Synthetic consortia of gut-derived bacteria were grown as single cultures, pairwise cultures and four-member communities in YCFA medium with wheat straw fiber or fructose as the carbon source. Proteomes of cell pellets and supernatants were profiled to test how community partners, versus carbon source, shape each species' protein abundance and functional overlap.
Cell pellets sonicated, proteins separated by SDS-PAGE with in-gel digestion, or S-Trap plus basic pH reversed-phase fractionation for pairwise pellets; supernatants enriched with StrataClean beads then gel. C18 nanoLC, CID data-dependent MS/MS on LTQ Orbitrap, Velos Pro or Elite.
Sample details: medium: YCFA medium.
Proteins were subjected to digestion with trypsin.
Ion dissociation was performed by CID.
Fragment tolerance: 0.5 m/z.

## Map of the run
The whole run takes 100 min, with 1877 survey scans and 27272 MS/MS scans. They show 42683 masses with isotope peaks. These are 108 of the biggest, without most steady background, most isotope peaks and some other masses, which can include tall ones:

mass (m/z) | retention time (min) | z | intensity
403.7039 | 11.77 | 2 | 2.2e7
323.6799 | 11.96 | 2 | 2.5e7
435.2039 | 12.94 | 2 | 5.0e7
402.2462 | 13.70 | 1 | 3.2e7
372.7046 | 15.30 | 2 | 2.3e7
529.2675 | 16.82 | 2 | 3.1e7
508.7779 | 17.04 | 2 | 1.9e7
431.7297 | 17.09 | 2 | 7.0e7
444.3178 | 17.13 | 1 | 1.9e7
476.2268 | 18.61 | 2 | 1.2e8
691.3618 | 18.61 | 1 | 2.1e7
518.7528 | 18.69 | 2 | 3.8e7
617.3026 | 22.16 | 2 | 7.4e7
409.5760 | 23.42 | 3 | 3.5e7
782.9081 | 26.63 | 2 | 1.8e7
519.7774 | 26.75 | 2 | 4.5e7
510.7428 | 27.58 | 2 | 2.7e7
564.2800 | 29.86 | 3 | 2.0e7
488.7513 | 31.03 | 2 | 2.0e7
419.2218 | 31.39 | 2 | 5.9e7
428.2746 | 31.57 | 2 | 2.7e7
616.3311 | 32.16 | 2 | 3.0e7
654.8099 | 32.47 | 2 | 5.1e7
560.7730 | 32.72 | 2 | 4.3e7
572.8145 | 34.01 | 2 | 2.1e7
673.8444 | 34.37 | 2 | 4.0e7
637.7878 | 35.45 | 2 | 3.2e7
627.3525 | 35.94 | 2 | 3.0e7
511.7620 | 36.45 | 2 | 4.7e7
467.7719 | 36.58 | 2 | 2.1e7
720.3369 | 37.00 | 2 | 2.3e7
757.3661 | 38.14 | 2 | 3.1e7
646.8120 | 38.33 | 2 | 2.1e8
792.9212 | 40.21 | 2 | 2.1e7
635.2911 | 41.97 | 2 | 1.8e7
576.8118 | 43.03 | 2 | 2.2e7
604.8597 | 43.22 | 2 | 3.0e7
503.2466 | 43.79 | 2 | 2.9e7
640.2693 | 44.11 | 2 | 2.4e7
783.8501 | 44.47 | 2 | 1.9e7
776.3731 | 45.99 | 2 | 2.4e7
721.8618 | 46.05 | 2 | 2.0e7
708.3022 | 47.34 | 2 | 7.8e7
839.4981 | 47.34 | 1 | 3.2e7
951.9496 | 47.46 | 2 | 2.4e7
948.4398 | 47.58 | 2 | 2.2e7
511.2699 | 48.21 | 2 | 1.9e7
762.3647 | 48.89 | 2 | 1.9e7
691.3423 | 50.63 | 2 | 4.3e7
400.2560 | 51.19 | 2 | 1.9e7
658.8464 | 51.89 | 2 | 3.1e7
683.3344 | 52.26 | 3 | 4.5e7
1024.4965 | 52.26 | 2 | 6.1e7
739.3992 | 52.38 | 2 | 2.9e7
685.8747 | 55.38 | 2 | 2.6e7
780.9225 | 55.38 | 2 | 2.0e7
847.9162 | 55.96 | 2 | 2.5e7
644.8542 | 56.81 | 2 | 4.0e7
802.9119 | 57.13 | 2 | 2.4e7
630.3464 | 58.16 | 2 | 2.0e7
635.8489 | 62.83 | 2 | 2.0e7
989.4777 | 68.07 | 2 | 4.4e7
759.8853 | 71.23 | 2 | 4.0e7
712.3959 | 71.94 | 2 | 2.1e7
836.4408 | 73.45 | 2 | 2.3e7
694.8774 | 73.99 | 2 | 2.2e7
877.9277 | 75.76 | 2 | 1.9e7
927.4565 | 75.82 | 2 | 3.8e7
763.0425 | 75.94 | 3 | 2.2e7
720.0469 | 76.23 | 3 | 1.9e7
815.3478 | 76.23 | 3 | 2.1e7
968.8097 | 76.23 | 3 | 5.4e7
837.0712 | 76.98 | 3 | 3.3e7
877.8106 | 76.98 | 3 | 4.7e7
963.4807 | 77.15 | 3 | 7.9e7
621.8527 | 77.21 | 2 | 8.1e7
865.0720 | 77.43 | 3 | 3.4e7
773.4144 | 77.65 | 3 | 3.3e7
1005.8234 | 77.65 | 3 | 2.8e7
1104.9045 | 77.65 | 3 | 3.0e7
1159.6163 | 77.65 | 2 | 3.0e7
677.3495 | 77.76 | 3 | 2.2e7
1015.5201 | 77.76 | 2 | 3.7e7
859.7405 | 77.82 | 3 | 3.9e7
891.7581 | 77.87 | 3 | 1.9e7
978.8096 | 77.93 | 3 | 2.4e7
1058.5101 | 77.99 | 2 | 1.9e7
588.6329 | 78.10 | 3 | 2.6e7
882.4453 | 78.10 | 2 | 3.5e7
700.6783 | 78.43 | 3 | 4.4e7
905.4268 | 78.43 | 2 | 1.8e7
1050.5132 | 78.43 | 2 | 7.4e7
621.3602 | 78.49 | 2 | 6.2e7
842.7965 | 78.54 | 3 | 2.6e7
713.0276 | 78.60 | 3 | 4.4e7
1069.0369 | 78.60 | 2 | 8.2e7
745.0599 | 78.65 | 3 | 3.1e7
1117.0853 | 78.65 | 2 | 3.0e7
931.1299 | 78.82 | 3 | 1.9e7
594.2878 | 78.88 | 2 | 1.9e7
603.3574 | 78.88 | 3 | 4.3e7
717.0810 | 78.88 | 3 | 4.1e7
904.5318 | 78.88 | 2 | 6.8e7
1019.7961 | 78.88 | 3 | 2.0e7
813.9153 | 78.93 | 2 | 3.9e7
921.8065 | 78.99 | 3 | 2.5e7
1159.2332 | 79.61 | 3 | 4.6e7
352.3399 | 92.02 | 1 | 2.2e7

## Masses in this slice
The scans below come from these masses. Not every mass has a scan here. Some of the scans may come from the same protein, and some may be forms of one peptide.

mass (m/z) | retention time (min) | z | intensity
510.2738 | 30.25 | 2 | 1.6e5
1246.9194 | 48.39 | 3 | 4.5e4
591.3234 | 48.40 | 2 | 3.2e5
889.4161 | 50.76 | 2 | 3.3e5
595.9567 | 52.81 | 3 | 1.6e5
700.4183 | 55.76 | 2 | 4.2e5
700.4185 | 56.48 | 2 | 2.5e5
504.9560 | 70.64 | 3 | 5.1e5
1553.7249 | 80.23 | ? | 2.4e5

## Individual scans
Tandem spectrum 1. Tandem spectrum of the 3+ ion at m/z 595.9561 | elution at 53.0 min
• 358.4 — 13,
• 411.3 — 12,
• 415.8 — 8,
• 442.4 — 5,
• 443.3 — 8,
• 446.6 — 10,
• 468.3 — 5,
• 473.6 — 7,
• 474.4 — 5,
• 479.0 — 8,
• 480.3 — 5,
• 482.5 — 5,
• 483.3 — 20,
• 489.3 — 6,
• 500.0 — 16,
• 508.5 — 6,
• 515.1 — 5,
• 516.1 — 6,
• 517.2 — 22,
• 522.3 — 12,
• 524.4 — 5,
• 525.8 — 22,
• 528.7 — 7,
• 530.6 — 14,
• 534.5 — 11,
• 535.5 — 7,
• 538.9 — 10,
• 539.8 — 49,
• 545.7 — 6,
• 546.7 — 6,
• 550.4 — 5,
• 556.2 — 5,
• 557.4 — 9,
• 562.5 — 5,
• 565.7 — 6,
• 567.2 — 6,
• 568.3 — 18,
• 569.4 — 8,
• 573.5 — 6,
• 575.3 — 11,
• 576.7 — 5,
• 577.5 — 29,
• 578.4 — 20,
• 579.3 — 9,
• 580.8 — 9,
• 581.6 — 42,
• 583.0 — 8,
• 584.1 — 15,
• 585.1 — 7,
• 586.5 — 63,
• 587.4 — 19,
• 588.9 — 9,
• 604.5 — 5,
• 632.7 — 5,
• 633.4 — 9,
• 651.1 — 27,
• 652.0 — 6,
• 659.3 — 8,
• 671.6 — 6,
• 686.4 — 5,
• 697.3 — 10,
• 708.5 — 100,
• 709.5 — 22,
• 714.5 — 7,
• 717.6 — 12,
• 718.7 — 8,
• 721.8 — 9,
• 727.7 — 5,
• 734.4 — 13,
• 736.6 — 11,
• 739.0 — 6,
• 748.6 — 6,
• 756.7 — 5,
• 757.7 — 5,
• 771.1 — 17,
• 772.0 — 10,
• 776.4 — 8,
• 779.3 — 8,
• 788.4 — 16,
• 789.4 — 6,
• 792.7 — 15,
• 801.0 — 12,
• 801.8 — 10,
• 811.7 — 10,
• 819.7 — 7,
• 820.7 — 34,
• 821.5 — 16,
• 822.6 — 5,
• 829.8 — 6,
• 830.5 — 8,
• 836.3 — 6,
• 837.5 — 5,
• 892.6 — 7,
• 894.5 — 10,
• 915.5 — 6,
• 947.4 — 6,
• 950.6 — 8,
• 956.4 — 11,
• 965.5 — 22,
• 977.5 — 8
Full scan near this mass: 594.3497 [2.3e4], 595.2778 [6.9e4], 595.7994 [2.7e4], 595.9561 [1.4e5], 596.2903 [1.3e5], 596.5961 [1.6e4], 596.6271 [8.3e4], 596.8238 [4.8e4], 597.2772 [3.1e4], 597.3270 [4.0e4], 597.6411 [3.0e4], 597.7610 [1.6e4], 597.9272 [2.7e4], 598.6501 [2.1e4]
Call: AYKDDDGEALGEYLVK
How sure: 99%
Could also be: nothing close
Annotated peaks:
ion	m/z
y6	708.5
y10^2+ or b10^2+	539.8
b15^2+	820.7
y6 isotope	709.5
b9	965.5
b9^2+	483.3
b11^2+	568.3
b14^2+	771.1
y4	522.3
b5-18	575.3
b8	894.5
y14^2+	776.4
y8	892.6

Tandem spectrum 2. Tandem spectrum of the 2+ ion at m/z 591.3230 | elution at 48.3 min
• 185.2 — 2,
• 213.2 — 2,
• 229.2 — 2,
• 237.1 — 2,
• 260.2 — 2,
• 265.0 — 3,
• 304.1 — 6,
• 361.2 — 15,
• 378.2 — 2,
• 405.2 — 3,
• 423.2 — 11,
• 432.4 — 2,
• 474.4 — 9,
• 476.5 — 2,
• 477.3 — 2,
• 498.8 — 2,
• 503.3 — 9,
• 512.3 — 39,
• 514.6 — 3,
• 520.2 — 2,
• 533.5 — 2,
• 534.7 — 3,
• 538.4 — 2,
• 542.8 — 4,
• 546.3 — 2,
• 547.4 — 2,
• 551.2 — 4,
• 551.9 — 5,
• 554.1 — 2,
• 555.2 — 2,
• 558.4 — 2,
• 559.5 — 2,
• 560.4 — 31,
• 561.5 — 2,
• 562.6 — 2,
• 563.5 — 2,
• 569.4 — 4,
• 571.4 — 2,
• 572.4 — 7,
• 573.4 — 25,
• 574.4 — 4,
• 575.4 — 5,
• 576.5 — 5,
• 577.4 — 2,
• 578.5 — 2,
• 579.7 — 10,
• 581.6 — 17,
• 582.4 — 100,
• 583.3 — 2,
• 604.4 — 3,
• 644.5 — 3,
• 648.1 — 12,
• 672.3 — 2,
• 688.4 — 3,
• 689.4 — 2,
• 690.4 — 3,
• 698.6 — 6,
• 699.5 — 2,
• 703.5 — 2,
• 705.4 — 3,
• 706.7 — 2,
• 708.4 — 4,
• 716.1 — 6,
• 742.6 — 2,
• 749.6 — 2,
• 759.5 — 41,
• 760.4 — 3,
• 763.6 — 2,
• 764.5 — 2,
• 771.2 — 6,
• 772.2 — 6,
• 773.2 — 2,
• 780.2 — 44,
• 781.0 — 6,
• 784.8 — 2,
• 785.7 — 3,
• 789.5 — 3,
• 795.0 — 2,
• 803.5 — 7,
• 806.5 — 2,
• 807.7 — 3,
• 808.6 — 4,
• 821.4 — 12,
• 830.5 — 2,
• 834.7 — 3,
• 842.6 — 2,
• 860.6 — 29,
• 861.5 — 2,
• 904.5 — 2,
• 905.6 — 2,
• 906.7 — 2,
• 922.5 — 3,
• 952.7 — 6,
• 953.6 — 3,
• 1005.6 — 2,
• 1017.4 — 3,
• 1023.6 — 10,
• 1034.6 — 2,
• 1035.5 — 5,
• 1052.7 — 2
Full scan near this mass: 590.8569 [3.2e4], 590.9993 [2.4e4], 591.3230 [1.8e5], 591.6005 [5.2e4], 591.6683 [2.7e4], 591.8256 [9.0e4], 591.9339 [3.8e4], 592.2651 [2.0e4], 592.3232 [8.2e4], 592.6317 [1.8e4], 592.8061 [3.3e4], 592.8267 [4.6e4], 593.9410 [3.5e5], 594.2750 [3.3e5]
Call: GTYTN[Deamidated]GIITIK
How sure: 99%
Could also be: nothing close
Annotated peaks:
ion	m/z
precursor-18^2+	582.4
y7	759.5
y9^2+	512.3
y8	860.6
y3	361.2
b8	821.4
b4	423.2
y9	1023.6
y4	474.4
y9-18^2+	503.3
b8-18	803.5
b3-18	304.1
b10	1035.5
y5-18	569.4
b7	708.4
y6	644.5
b4-18	405.2
y7 isotope	760.4
b7-18	690.4
b9	922.5
y9-18	1005.6
y2	260.2
y8-18	842.6
b9-18	904.5
b5	538.4
y8 isotope	861.5

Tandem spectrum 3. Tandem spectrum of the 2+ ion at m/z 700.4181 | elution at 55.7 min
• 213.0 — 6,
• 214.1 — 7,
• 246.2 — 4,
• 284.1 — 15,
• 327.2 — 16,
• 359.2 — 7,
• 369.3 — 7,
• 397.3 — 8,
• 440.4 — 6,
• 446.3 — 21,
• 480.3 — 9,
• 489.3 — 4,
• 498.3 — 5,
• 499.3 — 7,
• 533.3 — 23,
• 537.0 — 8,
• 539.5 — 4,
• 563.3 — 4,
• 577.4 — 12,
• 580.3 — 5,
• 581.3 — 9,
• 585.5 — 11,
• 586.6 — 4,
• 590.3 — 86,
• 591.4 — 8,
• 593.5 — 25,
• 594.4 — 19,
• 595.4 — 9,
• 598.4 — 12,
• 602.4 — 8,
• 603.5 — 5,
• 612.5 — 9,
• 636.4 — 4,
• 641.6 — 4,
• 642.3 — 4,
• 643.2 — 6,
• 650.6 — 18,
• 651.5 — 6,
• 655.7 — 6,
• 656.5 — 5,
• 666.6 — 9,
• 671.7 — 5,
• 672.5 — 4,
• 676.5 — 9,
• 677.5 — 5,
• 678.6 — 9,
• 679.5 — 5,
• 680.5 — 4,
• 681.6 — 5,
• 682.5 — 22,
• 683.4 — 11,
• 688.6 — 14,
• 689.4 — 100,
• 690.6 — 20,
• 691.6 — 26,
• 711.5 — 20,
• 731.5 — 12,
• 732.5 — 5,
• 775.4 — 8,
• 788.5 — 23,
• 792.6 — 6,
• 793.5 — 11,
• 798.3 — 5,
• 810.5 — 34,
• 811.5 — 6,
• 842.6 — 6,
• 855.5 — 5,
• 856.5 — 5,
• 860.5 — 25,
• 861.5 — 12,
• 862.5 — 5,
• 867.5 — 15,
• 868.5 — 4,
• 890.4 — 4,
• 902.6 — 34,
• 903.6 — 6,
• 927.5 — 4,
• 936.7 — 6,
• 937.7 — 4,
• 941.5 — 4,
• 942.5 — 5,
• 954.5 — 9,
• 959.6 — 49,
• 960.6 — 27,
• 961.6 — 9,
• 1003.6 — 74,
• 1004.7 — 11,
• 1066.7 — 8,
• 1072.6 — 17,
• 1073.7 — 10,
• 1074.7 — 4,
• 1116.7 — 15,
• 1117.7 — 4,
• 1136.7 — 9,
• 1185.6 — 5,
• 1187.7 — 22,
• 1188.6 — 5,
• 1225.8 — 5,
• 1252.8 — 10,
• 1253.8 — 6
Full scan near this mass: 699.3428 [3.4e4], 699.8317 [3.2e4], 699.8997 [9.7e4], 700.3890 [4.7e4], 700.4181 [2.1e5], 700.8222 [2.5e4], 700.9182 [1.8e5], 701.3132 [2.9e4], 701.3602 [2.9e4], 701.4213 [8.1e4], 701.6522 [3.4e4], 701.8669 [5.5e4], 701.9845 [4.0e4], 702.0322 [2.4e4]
Call: TLAIVNVVGSSIAR
How sure: 99%
Could also be: nothing close
Annotated peaks:
ion	m/z
y7	689.4
y6	590.3
b8	810.5
y9	902.6
precursor-18^2+	691.6
y12^2+	593.5
y5	533.3
y8	788.5
y4	446.3
b7	711.5
y7 isotope	690.6
b9	867.5
b8-17	793.5
b5-18	480.3
b10	954.5
b6	612.5
b12-18	1136.7
y6 isotope	591.4
y3	359.2
y9 isotope	903.6
b8-18	792.6
b10-18	936.7
b8 isotope	811.5
b5	498.3
b13	1225.8
y2	246.2
b9 isotope	868.5

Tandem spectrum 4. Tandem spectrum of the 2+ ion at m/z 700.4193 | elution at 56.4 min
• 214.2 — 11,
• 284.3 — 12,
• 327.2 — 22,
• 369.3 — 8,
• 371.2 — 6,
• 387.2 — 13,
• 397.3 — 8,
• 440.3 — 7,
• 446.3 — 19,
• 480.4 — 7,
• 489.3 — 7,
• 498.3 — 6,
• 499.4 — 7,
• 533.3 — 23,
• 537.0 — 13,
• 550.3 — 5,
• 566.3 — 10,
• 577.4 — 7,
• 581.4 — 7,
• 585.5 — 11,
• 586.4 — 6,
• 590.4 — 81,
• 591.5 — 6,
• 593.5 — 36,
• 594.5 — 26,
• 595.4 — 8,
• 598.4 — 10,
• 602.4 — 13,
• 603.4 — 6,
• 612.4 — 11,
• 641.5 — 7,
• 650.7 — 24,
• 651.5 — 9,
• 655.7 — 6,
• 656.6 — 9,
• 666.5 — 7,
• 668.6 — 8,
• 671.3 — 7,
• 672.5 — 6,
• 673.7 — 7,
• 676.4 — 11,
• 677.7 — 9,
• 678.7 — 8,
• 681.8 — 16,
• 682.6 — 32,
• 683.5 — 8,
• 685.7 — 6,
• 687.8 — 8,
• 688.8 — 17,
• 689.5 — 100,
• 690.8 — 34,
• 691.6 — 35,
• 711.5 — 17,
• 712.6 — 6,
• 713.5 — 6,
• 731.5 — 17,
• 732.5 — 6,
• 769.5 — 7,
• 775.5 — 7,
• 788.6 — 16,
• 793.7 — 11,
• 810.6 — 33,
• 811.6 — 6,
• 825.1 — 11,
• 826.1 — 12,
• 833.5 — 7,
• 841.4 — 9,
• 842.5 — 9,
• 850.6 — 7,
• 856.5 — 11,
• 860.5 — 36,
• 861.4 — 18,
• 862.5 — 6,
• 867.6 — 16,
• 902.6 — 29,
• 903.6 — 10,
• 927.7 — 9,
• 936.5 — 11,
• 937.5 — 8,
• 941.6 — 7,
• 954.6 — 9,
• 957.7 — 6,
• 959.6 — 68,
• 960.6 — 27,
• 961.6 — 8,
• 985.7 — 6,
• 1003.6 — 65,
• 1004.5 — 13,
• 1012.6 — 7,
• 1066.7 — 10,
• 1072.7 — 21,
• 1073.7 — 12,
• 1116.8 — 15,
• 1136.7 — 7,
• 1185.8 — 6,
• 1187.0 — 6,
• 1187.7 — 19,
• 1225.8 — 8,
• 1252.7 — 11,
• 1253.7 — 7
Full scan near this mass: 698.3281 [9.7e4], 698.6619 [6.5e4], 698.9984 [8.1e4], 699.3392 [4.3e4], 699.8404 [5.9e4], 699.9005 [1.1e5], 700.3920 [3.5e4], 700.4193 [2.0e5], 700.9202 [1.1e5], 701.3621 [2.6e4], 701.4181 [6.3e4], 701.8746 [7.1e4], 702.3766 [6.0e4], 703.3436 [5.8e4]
Same precursor as scan 3. Recurring here: scan 3's b13, y4, y5, y6, y7, y8, y9 and y12^2+.
Call: TLAIVNVVGSSIAR
How sure: 99%
Could also be: nothing close
Annotated peaks:
ion	m/z
y7	689.5
y6	590.4
y12^2+	593.5
precursor-18^2+	691.6
b8	810.6
y9	902.6
y5	533.3
y4	446.3
b7	711.5
y8	788.6
b9	867.6
b6	612.4
b10-18	936.5
y9 isotope	903.6
b10	954.6
b10-18 isotope	937.5
b13	1225.8
b12-18	1136.7
b5-18	480.4
y7-18	671.3
b9-17	850.6
y6 isotope	591.5
a4	371.2
b8 isotope	811.6
b5	498.3
y12	1185.8
b7 isotope	712.6

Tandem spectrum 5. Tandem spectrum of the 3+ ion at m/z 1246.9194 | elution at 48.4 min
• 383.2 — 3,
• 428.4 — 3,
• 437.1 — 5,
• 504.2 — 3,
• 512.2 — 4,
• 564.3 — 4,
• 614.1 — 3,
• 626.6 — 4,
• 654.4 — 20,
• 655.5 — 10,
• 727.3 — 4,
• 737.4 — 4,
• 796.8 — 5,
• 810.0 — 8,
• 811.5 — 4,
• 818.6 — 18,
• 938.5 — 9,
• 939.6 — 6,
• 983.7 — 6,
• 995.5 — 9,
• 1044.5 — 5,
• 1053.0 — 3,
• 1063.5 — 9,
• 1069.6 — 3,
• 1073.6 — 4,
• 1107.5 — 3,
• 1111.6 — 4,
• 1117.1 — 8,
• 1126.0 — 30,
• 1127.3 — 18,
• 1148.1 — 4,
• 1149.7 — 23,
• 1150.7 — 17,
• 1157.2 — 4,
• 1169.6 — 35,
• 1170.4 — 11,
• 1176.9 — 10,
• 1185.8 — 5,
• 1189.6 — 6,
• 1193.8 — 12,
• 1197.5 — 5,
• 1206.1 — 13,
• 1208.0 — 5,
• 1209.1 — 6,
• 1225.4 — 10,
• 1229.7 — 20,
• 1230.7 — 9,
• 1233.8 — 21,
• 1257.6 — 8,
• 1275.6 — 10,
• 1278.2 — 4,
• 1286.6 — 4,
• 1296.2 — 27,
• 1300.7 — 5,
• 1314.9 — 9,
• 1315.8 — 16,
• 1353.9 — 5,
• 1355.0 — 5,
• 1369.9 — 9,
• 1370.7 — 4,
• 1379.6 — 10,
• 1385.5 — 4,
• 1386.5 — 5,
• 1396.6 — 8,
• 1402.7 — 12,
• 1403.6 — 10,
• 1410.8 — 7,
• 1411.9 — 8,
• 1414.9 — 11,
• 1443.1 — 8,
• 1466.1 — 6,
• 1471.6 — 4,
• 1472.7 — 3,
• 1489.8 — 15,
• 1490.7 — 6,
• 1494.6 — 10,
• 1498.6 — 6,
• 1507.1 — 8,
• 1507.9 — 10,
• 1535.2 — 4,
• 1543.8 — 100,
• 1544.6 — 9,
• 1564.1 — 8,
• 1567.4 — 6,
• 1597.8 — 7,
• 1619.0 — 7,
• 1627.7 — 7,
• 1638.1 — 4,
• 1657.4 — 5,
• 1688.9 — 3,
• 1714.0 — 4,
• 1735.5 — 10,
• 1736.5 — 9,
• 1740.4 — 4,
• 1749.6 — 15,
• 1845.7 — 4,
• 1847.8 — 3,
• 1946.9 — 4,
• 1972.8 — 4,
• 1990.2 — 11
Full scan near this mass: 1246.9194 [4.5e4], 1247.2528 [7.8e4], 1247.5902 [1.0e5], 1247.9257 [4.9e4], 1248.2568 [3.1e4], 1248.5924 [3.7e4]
Call: AQAPNMNQGAQYQSPQFQNPQGGFPNQGVPAGNAPK
How sure: 99%
Could also be: nothing close
Annotated peaks:
ion	m/z
y22^2+	1126.0
y12	1149.7
y7	654.4
y17^2+	818.6
y12 isotope	1150.7
b14	1489.8
b13	1402.7
b22^2+	1193.8
b13 isotope	1403.6
y7 isotope	655.5
b18^2+	995.5
y10	938.5
y25^2+	1314.9
y26-18^2+	1369.9
y28^2+	1443.1
y29^2+	1507.1
y30^2+	1564.1
b12-17	1257.6
y15	1410.8
b14 isotope	1490.7
b10	983.7
y14	1353.9
b11	1111.6
b14-18	1471.6
b7	727.3

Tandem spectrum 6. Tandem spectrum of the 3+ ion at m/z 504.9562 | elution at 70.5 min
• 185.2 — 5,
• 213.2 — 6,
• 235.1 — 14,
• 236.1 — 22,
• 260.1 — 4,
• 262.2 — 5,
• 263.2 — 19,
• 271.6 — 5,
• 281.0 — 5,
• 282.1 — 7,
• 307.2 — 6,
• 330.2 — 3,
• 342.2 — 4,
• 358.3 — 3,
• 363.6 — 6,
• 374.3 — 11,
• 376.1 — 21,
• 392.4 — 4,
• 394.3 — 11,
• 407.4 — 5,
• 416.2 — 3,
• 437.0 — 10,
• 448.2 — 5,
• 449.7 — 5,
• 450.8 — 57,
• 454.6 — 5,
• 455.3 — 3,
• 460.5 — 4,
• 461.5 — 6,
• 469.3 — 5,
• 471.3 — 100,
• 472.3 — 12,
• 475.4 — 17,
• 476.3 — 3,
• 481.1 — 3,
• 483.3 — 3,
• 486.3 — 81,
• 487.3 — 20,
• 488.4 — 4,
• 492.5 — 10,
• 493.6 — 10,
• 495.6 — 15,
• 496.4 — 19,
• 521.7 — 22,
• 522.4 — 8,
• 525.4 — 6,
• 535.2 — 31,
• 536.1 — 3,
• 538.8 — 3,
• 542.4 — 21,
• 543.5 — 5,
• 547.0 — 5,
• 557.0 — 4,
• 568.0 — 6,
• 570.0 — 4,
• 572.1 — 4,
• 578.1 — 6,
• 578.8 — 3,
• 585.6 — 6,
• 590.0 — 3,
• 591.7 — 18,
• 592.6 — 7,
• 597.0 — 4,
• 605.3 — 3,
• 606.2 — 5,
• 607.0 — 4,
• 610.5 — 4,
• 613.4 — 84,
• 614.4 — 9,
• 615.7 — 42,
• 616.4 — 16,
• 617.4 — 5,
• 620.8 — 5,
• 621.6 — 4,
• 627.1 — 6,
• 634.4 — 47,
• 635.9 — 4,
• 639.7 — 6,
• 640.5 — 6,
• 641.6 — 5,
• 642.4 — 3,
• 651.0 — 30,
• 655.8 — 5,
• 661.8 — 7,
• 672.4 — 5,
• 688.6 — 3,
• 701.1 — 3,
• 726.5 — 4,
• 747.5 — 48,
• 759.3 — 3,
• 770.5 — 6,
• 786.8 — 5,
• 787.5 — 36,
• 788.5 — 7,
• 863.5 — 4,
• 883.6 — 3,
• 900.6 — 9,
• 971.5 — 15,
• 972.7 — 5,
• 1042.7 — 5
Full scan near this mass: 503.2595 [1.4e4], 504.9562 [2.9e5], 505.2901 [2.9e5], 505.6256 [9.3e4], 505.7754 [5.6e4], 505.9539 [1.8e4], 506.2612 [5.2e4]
Call: EEVIAALRQSIQR
How sure: 80%
Could also be: EEVIAALQRSIQR 5%
Annotated peaks for the first candidate:
ion	m/z
b4	471.3
b6	613.4
y8^2+	486.3
y7^2+	450.8
y6	787.5
y9^2+	521.7
b4^2+	236.1
b5	542.4
y8	971.5
b4 isotope	472.3
y6^2+	394.3
y7	900.6
y6 isotope	788.5
b5 isotope	543.5
y8 isotope	972.7
y9	1042.7
b7	726.5
y3	416.2
a3	330.2
b3	358.3

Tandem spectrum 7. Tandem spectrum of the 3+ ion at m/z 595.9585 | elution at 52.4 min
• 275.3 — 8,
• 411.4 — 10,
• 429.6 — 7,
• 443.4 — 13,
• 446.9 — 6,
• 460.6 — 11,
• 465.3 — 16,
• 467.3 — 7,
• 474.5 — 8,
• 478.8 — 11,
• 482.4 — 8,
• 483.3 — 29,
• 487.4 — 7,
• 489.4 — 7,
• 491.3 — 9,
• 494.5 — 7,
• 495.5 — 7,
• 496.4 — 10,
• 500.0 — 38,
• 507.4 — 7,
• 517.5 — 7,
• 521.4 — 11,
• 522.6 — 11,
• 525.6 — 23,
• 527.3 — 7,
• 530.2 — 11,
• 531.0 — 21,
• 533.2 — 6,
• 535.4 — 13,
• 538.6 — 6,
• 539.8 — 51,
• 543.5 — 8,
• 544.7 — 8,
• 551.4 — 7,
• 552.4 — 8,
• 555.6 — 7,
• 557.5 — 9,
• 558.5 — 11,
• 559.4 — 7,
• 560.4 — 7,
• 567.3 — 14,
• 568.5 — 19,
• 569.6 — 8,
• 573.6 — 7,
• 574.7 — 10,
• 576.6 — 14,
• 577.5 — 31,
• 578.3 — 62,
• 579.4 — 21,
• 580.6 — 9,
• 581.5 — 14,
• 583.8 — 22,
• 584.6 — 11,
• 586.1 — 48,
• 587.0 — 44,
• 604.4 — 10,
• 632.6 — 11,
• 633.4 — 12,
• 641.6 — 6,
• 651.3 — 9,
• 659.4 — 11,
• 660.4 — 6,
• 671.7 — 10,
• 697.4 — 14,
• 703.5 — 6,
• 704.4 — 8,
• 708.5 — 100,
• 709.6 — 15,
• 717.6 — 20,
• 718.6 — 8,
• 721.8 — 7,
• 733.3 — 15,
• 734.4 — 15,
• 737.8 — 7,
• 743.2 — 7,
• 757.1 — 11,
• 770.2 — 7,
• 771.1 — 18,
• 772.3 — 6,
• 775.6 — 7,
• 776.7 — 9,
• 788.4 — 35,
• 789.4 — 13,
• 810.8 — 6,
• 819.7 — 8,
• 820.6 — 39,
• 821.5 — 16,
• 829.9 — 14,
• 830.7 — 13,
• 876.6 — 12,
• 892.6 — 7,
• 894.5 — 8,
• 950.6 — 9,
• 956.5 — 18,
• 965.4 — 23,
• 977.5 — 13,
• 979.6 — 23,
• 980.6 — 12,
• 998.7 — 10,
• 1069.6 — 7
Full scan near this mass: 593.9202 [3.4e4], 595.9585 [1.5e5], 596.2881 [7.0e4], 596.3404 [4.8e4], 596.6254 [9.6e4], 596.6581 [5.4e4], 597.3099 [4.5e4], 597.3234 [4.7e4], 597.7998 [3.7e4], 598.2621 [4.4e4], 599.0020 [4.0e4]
Same precursor as scan 1. Recurring here: that scan's b9^2+, b11^2+, b14^2+, b15^2+, y4, y6, y8 and y14^2+.
Call: AYKDDDGEALGEYLVK
How sure: 98%
Could also be: nothing close
Annotated peaks:
ion	m/z
y6	708.5
b10^2+ or y10^2+	539.8
b15^2+	820.6
b9^2+	483.3
b9	965.4
b10-18^2+ or y10-18^2+	531.0
b11^2+	568.5
b14^2+	771.1
y6 isotope	709.6
y4	522.6
y5	651.3
y14^2+	776.7
b8	894.5
y8	892.6
y8^2+	446.9

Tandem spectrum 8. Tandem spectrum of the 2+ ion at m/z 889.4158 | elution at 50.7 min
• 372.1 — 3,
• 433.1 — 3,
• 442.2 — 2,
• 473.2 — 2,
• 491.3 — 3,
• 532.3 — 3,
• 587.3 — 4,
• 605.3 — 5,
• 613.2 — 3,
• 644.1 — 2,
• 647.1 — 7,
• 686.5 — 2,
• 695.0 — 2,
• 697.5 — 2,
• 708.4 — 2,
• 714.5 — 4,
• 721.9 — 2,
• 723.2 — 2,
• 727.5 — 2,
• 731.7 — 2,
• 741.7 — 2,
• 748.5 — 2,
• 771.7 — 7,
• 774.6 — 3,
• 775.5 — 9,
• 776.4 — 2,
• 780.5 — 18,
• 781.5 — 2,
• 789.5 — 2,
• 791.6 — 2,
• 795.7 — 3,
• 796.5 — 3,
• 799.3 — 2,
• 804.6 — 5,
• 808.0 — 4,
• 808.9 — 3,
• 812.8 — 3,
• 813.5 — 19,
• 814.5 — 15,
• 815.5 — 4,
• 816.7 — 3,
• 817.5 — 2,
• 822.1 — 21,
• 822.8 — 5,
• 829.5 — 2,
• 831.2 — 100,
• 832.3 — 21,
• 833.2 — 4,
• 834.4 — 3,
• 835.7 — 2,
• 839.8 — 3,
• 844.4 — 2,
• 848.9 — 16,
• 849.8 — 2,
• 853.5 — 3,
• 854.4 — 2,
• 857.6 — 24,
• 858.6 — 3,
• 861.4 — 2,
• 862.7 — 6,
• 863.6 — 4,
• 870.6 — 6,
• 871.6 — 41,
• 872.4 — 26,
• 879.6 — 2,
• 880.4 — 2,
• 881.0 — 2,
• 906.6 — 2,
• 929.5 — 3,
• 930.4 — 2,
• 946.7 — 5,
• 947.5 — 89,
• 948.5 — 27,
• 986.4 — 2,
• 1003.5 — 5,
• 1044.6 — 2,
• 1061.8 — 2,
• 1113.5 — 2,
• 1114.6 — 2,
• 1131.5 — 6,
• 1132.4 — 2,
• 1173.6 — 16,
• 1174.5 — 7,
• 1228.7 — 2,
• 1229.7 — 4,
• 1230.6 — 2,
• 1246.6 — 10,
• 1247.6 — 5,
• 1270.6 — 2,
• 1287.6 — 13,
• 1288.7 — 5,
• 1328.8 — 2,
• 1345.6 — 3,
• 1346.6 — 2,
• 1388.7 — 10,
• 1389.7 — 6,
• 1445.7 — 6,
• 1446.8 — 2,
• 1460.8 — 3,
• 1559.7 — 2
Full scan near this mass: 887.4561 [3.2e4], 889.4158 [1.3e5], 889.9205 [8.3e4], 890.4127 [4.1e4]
Call: IGFDVDKGDPENTGNTV
How sure: 99%
Could also be: nothing close
Annotated peaks:
ion	m/z
y8 or b16^2+	831.2
b9	947.5
b9 isotope	948.5
b16-18^2+	822.1
b15^2+	780.5
b11	1173.6
b12	1287.6
b13	1388.7
y12	1246.6
b7	775.5
b11 isotope	1174.5
b14	1445.7
y11	1131.5
b13 isotope	1389.7
b12 isotope	1288.7
y6	605.3
y10	1003.5
y12 isotope	1247.6
b5	532.3
y4-18	372.1
y13	1345.6
y5	491.3
y11 isotope	1132.4
precursor-18^2+	880.4
b10	1044.6
y13 isotope	1346.6
b14 isotope	1446.8
b7 isotope	776.4
b15	1559.7

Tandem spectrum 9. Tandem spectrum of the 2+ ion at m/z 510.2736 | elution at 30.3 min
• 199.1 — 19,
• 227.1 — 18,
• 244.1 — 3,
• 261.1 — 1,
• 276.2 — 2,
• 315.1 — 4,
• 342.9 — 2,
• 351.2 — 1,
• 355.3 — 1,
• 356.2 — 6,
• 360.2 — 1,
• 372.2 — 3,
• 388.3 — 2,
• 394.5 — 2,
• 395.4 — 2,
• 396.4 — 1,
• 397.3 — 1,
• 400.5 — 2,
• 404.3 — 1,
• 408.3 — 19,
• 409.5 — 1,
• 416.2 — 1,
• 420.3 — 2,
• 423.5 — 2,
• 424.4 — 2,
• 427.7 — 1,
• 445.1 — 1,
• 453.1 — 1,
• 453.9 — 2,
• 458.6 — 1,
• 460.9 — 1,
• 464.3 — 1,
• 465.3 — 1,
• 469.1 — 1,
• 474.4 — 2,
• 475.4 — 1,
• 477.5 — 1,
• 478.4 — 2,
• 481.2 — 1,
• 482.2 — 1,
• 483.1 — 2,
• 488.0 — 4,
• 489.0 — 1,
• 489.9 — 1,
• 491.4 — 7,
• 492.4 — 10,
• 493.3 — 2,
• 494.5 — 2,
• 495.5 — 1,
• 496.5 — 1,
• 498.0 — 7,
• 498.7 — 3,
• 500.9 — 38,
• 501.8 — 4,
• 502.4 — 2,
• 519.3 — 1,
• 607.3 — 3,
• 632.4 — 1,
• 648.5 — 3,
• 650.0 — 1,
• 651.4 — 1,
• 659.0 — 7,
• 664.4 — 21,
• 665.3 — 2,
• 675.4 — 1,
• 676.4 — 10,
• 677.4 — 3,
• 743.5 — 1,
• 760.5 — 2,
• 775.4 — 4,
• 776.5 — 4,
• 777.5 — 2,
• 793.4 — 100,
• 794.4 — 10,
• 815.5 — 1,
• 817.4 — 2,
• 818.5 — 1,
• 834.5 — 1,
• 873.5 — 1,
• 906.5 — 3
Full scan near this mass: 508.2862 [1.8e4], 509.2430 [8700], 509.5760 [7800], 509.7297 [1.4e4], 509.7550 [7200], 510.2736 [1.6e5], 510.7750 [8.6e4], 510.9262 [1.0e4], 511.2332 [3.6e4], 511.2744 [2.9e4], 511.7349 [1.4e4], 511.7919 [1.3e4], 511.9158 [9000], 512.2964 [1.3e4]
Call: LIEYEQPK
How sure: 99%
Could also be: nothing close
Annotated peaks:
ion	m/z
y6	793.4
y5	664.4
a2	199.1
b2 or y2-17	227.1
y6 isotope	794.4
a4	491.4
b3	356.2
b6	776.5
y6-18	775.4
y2	244.1
y7	906.5
b5	648.5
y3	372.2
y7^2+	453.9
y5 isotope	665.3
b6 isotope	777.5

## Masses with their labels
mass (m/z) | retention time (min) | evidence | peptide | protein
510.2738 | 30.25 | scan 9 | LIEYEQPK | Glycosyltransferase involved in cell wall bisynthesis (A0A1M5ZW66)
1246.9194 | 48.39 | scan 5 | AQAPNMNQGAQYQSPQFQNPQGGFPNQGVPAGNAPK | Zinc-ribbon domain-containing protein (A0A1M5SU29)
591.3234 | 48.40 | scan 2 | GTYTN[Deamidated]GIITIK | Zinc-ribbon domain-containing protein (A0A1M5SU29)
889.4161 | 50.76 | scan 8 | IGFDVDKGDPENTGNTV | Glycosyltransferase involved in cell wall bisynthesis (A0A1M5ZW66)
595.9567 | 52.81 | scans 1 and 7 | AYKDDDGEALGEYLVK | Zinc-ribbon domain-containing protein (A0A1M5SU29)
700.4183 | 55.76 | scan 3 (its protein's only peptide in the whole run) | TLAIVNVVGSSIAR | glmS (rests on one peptide)
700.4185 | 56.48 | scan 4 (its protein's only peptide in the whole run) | TLAIVNVVGSSIAR | glmS (rests on one peptide)
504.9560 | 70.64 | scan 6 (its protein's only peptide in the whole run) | EEVIAALRQSIQR (uncertain) | Uncharacterized protein (A0A1M7DZ16), if the peptide is right (rests on one peptide)
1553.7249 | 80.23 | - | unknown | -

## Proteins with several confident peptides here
- Scans 1, 2, 5 and 7: 3 peptides of Zinc-ribbon domain-containing protein (SAMN02745229_00401, A0A1M5SU29, Butyrivibrio fibrisolvens). These scans cover residues 28-63, 98-108 and 182-197 of its 317 residues.
- Scans 8 and 9: 2 peptides of Glycosyltransferase involved in cell wall bisynthesis (SAMN02745229_02755, A0A1M5ZW66, Butyrivibrio fibrisolvens). These scans cover residues 194-201 and 310-326 of its 326 residues.